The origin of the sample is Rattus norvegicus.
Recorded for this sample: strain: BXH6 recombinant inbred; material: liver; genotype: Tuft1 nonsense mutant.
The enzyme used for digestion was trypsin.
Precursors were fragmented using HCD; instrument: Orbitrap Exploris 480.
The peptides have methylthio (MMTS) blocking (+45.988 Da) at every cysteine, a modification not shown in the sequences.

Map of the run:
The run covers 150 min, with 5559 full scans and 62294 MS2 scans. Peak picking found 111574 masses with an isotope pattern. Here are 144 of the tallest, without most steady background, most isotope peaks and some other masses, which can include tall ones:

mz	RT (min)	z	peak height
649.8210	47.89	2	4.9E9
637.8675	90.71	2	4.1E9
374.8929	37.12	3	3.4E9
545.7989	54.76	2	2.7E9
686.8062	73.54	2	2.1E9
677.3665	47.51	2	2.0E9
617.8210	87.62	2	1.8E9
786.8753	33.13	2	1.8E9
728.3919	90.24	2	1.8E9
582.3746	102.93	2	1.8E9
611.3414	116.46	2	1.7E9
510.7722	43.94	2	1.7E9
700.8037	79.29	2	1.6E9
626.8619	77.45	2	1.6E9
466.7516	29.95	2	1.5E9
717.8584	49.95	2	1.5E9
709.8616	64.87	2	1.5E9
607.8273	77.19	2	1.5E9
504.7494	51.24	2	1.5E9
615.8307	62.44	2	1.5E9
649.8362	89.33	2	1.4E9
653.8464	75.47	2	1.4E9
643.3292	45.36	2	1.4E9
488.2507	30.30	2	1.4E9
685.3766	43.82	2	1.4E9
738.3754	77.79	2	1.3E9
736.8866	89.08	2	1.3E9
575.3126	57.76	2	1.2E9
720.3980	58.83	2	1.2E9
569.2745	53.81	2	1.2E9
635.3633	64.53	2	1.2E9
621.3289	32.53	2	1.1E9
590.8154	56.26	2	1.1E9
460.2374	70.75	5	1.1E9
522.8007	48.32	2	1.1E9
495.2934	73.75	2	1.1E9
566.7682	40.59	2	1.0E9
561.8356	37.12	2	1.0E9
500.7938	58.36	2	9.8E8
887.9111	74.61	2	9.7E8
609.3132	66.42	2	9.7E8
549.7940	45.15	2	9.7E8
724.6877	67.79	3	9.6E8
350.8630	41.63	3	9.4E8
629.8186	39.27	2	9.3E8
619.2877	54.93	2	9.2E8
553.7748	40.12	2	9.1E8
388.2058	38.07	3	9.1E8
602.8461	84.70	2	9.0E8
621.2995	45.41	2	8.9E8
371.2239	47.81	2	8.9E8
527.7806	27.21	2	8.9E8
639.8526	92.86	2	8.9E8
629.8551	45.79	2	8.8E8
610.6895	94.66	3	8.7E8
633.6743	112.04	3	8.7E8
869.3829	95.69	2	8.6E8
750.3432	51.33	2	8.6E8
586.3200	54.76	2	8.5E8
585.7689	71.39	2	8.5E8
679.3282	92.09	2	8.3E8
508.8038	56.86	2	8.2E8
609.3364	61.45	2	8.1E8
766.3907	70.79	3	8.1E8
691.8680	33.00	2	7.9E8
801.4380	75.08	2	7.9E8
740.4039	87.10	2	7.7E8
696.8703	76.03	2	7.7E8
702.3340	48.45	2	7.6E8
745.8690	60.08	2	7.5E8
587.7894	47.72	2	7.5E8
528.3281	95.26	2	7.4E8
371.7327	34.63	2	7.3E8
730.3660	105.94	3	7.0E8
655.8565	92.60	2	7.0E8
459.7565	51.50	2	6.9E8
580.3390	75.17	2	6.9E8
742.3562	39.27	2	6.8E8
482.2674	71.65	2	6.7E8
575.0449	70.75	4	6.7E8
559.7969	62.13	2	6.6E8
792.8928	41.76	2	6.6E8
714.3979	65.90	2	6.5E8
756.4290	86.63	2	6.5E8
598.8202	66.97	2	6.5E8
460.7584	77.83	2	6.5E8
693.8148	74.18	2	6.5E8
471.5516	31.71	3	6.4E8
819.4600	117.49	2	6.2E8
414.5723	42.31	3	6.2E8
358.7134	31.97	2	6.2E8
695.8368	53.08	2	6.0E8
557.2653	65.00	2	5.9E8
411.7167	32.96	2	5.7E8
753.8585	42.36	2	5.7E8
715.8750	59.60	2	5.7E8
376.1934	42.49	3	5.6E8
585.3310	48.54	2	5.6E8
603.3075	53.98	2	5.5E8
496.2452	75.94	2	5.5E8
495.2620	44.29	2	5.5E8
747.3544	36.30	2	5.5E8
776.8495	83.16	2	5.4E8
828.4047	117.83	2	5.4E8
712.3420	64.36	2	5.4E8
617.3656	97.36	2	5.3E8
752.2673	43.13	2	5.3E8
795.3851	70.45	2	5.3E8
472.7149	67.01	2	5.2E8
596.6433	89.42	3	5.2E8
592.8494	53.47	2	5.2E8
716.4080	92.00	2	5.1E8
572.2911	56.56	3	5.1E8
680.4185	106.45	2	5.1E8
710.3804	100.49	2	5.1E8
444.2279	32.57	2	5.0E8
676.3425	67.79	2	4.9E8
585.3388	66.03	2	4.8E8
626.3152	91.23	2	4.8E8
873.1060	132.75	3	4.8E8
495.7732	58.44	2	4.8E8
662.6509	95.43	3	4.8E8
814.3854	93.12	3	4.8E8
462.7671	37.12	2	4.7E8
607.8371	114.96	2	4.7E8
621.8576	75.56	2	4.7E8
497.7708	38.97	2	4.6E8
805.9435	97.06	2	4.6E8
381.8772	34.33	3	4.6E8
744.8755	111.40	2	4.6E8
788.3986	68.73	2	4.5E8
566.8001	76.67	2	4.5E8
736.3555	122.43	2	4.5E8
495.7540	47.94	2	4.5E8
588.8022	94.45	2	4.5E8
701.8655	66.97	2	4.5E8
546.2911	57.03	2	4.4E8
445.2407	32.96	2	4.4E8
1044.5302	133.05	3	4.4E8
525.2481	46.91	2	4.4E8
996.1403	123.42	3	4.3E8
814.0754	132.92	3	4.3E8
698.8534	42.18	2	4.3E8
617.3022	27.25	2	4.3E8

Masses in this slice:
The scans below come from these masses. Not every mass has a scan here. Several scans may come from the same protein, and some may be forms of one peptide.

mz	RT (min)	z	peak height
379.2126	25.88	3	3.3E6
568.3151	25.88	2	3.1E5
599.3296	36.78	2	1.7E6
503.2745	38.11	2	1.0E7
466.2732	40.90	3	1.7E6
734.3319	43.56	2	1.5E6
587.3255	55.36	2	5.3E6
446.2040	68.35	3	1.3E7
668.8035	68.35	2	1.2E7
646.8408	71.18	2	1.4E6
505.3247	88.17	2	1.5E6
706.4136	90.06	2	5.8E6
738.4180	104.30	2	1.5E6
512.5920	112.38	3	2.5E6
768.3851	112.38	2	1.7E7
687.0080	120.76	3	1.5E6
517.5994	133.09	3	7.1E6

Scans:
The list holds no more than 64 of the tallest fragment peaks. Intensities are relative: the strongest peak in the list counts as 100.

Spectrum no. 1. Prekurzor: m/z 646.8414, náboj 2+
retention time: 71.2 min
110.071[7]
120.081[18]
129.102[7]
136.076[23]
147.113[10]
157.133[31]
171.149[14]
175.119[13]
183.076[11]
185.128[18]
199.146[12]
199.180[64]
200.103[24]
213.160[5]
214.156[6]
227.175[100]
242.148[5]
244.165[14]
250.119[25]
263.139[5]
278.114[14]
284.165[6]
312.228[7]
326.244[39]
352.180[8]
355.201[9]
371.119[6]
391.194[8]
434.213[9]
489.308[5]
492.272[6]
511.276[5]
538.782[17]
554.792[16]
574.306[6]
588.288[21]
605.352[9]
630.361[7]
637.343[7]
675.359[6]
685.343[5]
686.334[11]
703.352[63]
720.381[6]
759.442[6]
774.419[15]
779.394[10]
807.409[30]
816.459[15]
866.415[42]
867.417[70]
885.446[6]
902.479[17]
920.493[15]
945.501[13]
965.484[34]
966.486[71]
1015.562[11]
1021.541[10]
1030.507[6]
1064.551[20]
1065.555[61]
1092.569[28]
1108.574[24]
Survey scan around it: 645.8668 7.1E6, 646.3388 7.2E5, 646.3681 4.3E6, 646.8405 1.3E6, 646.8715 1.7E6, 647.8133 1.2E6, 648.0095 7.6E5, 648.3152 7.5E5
Explained peaks: 147.113 = y1 +K | 244.165 = y2 +P | 574.306 = y5 +AQM | 774.419 = y7 +SL | 902.479 = y8 +Q | 1015.562 = y9 +I | 278.114 = b2 +NY | 391.194 = b3 +I | 129.102 = y1-18 | 885.446 = y8-17 | 250.119 = a2 | 136.076 = immonium Y
Proposed peptide: NYIQSLAQMPK, probability 90%

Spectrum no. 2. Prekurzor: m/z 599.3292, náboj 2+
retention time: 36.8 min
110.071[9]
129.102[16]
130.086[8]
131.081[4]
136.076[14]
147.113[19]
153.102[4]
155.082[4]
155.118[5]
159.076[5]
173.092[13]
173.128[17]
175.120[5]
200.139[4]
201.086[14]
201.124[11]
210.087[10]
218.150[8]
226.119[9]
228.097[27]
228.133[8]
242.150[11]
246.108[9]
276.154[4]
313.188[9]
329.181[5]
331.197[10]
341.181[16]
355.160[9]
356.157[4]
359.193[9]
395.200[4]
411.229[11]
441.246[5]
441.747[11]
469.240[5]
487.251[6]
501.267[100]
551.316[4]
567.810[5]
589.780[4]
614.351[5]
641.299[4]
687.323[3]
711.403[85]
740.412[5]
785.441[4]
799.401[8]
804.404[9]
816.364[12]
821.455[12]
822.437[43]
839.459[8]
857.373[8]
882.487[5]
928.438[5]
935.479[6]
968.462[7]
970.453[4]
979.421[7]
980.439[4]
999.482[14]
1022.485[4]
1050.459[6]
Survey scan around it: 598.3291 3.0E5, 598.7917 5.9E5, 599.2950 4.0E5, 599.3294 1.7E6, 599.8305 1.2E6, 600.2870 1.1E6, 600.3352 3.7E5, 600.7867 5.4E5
Explained peaks: 147.113 = y1 +K | 276.154 = y2 +E | 501.267 = y4 +PQ | 614.351 = y5 +I | 711.403 = y6 +P | 839.459 = y7 +Q | 159.076 = b2 +AS | 246.108 = b3 +S | 359.193 = b4 +I | 487.251 = b5 +Q | 129.102 = y1-18 | 130.086 = y1-17 | 821.455 = y7-18 | 822.437 = y7-17 | 411.229 = y7-18(2+) | 228.097 = b3-18 | 341.181 = b4-18 | 469.240 = b5-18 | 131.081 = a2 | 331.197 = a4 | 173.128 = internal-SI-28 | 201.124 = internal-SI | 226.119 = internal-QP | 242.150 = internal-IQ | 329.181 = internal-SIQ | 355.160 = internal-PQE
Proposed peptide: ASSIQPIPQEK, probability 99%
Probable co-eluting peptide: AEAETM[Oxidation]YQIK, 2+, precursor 600.29. Ions: 201.086 = b2 | 551.316 = y4 | 799.401 = y6 | 928.438 = y7 | 999.482 = y8

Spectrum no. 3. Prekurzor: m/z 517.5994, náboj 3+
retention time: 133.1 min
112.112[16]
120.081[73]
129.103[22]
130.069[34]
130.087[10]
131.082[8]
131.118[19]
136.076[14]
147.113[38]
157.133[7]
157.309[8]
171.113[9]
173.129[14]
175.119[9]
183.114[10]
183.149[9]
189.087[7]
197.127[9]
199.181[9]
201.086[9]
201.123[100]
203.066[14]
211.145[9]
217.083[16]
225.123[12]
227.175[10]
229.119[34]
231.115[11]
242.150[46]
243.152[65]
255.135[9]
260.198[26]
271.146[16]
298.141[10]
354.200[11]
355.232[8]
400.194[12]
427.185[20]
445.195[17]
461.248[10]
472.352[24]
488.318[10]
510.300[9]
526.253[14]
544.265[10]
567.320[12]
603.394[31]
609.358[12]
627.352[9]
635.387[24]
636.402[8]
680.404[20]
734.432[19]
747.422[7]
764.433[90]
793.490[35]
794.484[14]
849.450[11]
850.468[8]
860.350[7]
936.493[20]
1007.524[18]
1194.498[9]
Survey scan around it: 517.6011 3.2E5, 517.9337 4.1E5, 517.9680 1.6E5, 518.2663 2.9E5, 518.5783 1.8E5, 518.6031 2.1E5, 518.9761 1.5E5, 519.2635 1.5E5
Explained peaks: 147.113 = y1 +K | 260.198 = y2 +L | 472.352 = y4 +VL | 603.394 = y5 +M | 734.432 = y6 +M | 936.493 = y8 +SD | 1007.524 = y9 +A | 229.119 = b2 +DL | 445.195 = b4 +DT | 544.265 = b5 +V | 129.103 = y1-18 | 130.087 = y1-17 | 427.185 = b4-18 | 526.253 = b5-18 | 201.123 = a2
Proposed peptide: DLDTVASDMMVLLK, probability 99%

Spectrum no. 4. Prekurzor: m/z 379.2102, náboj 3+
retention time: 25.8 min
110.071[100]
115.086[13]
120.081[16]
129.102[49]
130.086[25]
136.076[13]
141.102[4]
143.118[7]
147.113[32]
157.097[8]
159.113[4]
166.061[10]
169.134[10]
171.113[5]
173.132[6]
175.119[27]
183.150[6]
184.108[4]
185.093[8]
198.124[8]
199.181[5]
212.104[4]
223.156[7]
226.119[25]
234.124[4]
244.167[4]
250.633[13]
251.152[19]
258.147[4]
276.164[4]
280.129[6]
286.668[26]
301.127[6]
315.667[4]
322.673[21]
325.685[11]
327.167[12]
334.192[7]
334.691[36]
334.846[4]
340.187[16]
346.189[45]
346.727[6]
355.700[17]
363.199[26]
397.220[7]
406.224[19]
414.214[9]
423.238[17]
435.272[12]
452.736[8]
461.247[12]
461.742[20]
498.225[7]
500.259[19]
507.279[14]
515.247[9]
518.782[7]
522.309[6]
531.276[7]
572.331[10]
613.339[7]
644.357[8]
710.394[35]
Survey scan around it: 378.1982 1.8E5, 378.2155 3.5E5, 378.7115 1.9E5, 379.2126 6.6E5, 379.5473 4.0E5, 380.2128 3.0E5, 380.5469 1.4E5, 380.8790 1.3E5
Explained peaks: 175.119 = y1 +R | 363.199 = y3 +TS | 500.259 = y4 +H | 250.633 = y4(2+) | 613.339 = y5 +L | 710.394 = y6 +P | 355.700 = y6(2+) | 406.224 = y7(2+) +T | 518.782 = y9(2+) +PQ | 346.189 = y9(3+) | 397.220 = y7-18(2+) | 461.247 = y8-18(2+) | 461.742 = y8-17(2+) | 169.134 = a2 | 327.167 = internal-PQT | 110.071 = immonium H
Proposed peptide: VPQTPLHTSR, probability 90%

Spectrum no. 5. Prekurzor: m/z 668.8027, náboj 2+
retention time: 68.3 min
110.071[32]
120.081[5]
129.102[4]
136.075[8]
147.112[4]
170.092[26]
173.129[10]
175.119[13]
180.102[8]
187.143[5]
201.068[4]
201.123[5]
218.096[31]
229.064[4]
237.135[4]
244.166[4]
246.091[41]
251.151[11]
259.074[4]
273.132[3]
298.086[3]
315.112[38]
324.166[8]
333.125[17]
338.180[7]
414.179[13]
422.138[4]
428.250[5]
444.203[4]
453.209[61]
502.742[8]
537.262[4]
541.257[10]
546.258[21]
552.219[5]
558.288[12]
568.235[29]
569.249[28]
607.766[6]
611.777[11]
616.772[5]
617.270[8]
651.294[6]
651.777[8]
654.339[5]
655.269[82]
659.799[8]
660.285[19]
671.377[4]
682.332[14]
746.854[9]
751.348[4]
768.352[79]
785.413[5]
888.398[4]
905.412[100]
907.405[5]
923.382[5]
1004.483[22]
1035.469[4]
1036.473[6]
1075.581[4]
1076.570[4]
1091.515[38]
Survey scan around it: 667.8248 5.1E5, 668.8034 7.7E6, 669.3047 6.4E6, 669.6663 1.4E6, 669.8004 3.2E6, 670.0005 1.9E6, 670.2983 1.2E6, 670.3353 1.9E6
Explained peaks: 175.119 = y1 +R | 568.235 = y4 +PCF | 655.269 = y5 +S | 768.352 = y6 +L | 905.412 = y7 +H | 453.209 = y7(2+) | 1004.483 = y8 +V | 502.742 = y8(2+) | 1091.515 = y9 +S | 546.258 = y9(2+) | 611.777 = y10(2+) +M | 246.091 = b2 +NM | 333.125 = b3 +S | 569.249 = b5 +VH | 682.332 = b6 +L | 444.203 = y7-18(2+) | 537.262 = y9-18(2+) | 229.064 = b2-17 | 315.112 = b3-18 | 414.179 = b4-18 | 552.219 = b5-17 | 751.348 = b7-18 | 218.096 = a2 | 541.257 = a5 | 654.339 = a6 | 659.799 = parent-18(2+) | 660.285 = parent-17(2+) | 173.129 = internal-LS-28 | 201.123 = internal-LS | 237.135 = internal-VH | 251.151 = internal-HL | 324.166 = internal-SVH | 338.180 = internal-HLS | 110.071 = immonium H | 120.081 = immonium F
Proposed peptide: NMSVHLSPCFR, probability 99%

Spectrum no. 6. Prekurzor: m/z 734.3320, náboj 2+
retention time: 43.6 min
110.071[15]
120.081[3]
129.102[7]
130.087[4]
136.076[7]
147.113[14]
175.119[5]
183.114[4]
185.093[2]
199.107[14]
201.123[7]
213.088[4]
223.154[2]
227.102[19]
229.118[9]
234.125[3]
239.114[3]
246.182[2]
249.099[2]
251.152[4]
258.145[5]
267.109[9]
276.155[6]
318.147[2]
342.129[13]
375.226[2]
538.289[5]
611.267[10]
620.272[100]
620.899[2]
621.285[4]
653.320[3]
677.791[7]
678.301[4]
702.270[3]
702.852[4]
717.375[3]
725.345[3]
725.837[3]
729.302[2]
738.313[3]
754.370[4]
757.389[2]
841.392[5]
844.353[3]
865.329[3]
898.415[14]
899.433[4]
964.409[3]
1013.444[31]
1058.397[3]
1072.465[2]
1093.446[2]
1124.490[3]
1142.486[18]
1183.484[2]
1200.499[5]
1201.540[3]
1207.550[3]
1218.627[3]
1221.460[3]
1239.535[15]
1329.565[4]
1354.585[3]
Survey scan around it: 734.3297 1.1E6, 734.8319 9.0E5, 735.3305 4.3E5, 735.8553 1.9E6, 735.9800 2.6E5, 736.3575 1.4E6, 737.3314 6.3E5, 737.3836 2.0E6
Explained peaks: 147.113 = y1 +K | 276.155 = y2 +E | 375.226 = y3 +V | 538.289 = y4 +Y | 653.320 = y5 +D | 754.370 = y6 +T | 841.392 = y7 +S | 898.415 = y8 +G | 1013.444 = y9 +D | 1142.486 = y10 +E | 1239.535 = y11 +P | 620.272 = y11(2+) | 1354.585 = y12 +D | 677.791 = y12(2+) | 229.118 = b2 +ID | 1093.446 = b10 | 129.102 = y1-18 | 130.087 = y1-17 | 258.145 = y2-18 | 1124.490 = y10-18 | 611.267 = y11-18(2+) | 201.123 = a2 | 185.093 = internal-DP-28 | 199.107 = internal-PE-28 | 213.088 = internal-DP | 227.102 = internal-PE | 342.129 = internal-DPE | 136.076 = immonium Y
Proposed peptide: IDPEDGSTDYVEK, probability 99%

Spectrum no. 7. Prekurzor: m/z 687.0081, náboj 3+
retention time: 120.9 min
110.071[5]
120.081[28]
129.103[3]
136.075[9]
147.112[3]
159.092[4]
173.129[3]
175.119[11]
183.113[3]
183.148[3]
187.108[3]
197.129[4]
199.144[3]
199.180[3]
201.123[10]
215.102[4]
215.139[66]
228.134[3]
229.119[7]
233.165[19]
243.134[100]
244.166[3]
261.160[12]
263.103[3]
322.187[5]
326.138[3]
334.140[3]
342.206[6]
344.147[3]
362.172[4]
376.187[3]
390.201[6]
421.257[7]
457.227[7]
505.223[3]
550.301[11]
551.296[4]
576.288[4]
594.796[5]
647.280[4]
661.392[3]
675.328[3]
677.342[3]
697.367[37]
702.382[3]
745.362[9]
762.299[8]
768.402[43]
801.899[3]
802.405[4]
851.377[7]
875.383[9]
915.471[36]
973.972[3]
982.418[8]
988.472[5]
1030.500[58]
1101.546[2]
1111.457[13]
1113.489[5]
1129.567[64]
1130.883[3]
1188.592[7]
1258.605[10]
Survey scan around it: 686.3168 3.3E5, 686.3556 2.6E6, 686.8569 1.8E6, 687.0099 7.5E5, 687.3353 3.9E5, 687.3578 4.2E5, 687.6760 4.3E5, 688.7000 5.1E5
Explained peaks: 175.119 = y1 +R | 647.280 = y5 | 762.299 = y6 +D | 875.383 = y7 +I | 988.472 = y8 +L | 1101.546 = y9 +L | 1188.592 = y10 +S | 594.796 = y10(2+) | 745.362 = y13(2+) +DSV | 801.899 = y14(2+) +L | 229.119 = b2 +LD | 326.138 = b3-17 | 201.123 = a2 | 110.071 = immonium H | 802.405 = y14(2+) 13C
Proposed peptide: LDNNLDSVSLLIDHVCSR, probability 90%
Probable co-eluting peptide: LEVDFAFEVFR, 2+, precursor 686.36. Ions: 243.134 = b2 | 322.187 = y2 | 421.257 = y3 | 457.227 = b4 | 550.301 = y4 | 697.367 = y5 | 768.402 = y6 | 915.471 = y7 | 1030.500 = y8 | 1129.567 = y9 | 1258.605 = y10

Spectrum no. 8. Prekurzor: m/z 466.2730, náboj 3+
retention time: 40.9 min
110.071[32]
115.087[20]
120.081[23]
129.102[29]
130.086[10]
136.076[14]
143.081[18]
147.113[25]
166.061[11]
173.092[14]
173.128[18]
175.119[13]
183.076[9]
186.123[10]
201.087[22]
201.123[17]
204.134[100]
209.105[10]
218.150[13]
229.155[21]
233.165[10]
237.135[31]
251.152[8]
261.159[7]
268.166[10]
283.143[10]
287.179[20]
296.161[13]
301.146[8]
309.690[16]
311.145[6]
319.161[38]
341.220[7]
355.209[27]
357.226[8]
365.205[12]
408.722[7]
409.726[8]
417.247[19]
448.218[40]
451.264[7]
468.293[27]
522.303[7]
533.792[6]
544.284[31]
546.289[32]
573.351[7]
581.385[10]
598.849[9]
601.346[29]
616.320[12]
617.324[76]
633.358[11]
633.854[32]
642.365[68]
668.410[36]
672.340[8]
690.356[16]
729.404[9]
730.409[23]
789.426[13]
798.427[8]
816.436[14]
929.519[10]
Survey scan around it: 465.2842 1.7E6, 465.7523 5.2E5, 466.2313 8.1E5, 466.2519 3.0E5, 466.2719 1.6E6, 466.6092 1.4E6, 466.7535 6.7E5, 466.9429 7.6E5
Explained peaks: 147.113 = y1 +K | 218.150 = y2 +A | 355.209 = y3 +H | 468.293 = y4 +I | 668.410 = y6 +SI | 598.849 = y10(2+) | 642.365 = y11(2+) +S | 201.123 = b2 +LS | 357.226 = b3 +R | 601.346 = b5 +PF | 729.404 = b6 +Q | 365.205 = b6(2+) | 816.436 = b7 +S | 408.722 = b7(2+) | 929.519 = b8 +I | 129.102 = y1-18 | 130.086 = y1-17 | 451.264 = y4-17 | 633.358 = y11-18(2+) | 633.854 = y11-17(2+) | 798.427 = b7-18 | 173.128 = a2 | 573.351 = a5 | 110.071 = immonium H | 120.081 = immonium F
Proposed peptide: LSRPFQSIIHAK, probability 99%

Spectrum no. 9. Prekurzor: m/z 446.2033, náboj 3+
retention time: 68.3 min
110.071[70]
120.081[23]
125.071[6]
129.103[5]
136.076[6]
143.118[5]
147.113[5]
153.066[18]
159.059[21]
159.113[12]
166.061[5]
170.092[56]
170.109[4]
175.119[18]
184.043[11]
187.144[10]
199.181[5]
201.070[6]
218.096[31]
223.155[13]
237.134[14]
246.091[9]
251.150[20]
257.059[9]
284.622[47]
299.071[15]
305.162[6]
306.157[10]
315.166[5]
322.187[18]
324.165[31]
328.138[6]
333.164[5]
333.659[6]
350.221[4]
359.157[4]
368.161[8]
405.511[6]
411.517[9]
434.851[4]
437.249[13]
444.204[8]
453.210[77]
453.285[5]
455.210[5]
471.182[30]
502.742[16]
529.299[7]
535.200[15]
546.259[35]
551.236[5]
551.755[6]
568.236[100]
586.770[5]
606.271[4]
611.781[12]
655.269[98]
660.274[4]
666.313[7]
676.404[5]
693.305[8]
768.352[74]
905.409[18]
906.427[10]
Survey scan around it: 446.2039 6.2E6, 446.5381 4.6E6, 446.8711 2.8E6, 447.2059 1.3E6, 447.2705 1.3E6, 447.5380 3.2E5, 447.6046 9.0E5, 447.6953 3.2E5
Same neutral mass as scan 5, at another charge and at about the same time. Recurring here: that scan's y4, y5, y6, y7, y7(2+), y8(2+), y9(2+) and y10(2+).
Explained peaks: 175.119 = y1 +R | 322.187 = y2 +F | 471.182 = y3 +C | 568.236 = y4 +P | 284.622 = y4(2+) | 655.269 = y5 +S | 328.138 = y5(2+) | 768.352 = y6 +L | 905.409 = y7 +H | 453.210 = y7(2+) | 502.742 = y8(2+) +V | 546.259 = y9(2+) +S | 611.781 = y10(2+) +M | 246.091 = b2 +NM | 305.162 = y2-17 | 444.204 = y7-18(2+) | 551.236 = b5-18 | 218.096 = a2 | 223.155 = internal-HL-28 | 237.134 = internal-VH | 251.150 = internal-HL | 306.157 = internal-SVH-18 | 324.165 = internal-SVH | 350.221 = internal-VHL | 437.249 = internal-SVHL | 455.210 = internal-MSVH | 110.071 = immonium H | 120.081 = immonium F
Proposed peptide: NMSVHLSPCFR, probability 99%

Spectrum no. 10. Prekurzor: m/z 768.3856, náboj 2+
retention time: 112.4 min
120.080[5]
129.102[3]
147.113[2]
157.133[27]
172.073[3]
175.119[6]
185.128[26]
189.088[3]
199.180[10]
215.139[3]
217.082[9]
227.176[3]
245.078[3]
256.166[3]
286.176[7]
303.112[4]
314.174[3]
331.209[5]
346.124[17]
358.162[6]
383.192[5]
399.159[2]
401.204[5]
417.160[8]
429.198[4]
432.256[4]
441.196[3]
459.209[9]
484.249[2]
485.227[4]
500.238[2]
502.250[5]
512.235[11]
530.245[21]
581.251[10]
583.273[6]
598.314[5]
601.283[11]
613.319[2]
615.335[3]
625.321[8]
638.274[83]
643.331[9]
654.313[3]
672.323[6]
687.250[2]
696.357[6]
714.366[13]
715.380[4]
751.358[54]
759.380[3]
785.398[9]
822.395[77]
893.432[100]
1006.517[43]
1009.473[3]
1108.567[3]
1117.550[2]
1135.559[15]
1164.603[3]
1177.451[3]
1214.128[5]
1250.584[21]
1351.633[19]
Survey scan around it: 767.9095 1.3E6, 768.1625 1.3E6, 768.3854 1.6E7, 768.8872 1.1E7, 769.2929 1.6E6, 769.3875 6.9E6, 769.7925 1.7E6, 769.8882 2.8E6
Explained peaks: 175.119 = y1 +R | 331.209 = y3 +GV | 432.256 = y4 +T | 581.251 = y5 +C | 638.274 = y6 +G | 751.358 = y7 +L | 822.395 = y8 +A | 893.432 = y9 +A | 1006.517 = y10 +L | 1135.559 = y11 +E | 1250.584 = y12 +D | 1351.633 = y13 +T | 185.128 = b2 +AL | 286.176 = b3 +T | 401.204 = b4 +D | 530.245 = b5 +E | 643.331 = b6 +L | 714.366 = b7 +A | 785.398 = b8 +A | 1117.550 = y11-18 | 383.192 = b4-18 | 512.235 = b5-18 | 625.321 = b6-18 | 696.357 = b7-18 | 157.133 = a2 | 502.250 = a5 | 615.335 = a6 | 759.380 = parent-18(2+) | 189.088 = internal-TD-28 | 215.139 = internal-LT | 217.082 = internal-TD | 245.078 = internal-DE | 256.166 = internal-LAA | 346.124 = internal-TDE | 358.162 = internal-DEL | 429.198 = internal-DELA | 459.209 = internal-LTDE
Proposed peptide: ALTDELAALGCTGVR, probability 99%

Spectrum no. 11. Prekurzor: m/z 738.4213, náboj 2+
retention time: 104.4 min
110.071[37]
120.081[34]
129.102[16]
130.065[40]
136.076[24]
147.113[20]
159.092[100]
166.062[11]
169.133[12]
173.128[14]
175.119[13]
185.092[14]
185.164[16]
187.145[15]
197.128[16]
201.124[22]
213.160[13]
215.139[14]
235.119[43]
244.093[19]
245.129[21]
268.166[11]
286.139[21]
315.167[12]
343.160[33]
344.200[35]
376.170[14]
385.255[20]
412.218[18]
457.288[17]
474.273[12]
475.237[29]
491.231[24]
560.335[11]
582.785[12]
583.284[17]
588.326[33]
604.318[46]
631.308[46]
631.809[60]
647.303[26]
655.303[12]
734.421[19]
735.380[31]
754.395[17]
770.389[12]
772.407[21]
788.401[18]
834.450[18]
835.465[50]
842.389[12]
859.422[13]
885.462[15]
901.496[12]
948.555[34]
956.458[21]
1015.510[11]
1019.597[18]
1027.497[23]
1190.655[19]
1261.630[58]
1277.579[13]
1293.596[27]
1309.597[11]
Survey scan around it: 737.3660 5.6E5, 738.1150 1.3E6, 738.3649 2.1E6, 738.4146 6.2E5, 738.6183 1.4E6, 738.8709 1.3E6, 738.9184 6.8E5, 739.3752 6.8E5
Explained peaks: 175.119 = y1 +R | 474.273 = y4 +GLE | 734.421 = y6 +FL | 835.465 = y7 +T | 948.555 = y8 +L | 1019.597 = y9 +A | 1190.655 = y11 +GN | 215.139 = b2 +LT | 197.128 = b2-18 | 268.166 = b3-18 | 187.145 = a2 | 120.081 = immonium F
Proposed peptide: LTAGNALTFLGLER, probability 90%

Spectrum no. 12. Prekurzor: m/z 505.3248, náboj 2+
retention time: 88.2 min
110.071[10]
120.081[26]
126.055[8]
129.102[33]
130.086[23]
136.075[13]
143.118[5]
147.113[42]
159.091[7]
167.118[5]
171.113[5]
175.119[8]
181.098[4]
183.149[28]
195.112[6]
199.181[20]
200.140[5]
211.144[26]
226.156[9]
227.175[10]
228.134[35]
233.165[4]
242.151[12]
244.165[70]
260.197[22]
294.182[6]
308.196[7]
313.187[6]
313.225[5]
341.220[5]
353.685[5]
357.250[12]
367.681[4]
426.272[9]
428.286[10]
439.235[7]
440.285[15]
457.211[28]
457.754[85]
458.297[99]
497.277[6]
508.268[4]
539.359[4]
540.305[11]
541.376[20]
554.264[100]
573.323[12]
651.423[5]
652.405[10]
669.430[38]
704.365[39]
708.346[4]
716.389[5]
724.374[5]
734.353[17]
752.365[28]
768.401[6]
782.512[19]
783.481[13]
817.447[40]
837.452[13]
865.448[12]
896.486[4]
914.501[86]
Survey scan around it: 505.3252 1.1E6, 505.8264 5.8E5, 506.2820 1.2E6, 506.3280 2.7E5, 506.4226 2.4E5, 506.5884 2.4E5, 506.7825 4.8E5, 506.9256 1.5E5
Explained peaks: 147.113 = y1 +K | 244.165 = y2 +P | 357.250 = y3 +L | 428.286 = y4 +A | 541.376 = y5 +L | 669.430 = y6 +Q | 782.512 = y7 +L | 228.134 = b3 +GGL | 341.220 = b4 +L | 129.102 = y1-18 | 130.086 = y1-17 | 226.156 = y2-18 | 652.405 = y6-17 | 200.140 = a3 | 313.225 = a4 | 313.187 = internal-QLA | 426.272 = internal-LQLA
Proposed peptide: GGLLQLALPK, probability 99%

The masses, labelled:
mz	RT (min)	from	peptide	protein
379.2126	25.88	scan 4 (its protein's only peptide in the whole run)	VPQTPLHTSR	Mapkapk2 (rests on one peptide)
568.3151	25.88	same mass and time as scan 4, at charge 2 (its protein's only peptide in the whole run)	VPQTPLHTSR	Mapkapk2 (rests on one peptide)
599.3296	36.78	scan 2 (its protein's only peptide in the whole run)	ASSIQPIPQEK	Mocos (rests on one peptide)
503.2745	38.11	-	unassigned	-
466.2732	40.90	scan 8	LSRPFQSIIHAK	Mapk14
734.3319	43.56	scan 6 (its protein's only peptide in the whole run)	IDPEDGSTDYVEK	RCG21059 (A6KDI7) (rests on one peptide)
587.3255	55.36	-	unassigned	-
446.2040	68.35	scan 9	NMSVHLSPCFR	Rps11
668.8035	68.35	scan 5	NMSVHLSPCFR	Rps11
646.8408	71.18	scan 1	NYIQSLAQMPK	Mapk14
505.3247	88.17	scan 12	GGLLQLALPK	Usp19
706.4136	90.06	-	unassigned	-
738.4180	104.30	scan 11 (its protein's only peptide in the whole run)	LTAGNALTFLGLER	Acmsd (rests on one peptide)
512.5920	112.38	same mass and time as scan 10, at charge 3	ALTDELAALGCTGVR	Hsd17b11
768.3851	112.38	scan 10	ALTDELAALGCTGVR	Hsd17b11
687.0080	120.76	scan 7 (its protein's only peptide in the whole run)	LDNNLDSVSLLIDHVCSR	Wdr26 (rests on one peptide)
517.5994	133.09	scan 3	DLDTVASDMMVLLK	Scpep1

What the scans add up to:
- Scans 1 and 8: 2 peptides of Mitogen-activated protein kinase 14 (Mapk14, Q56A33). These scans cover residues 55-66 and 257-267 of its 360 residues.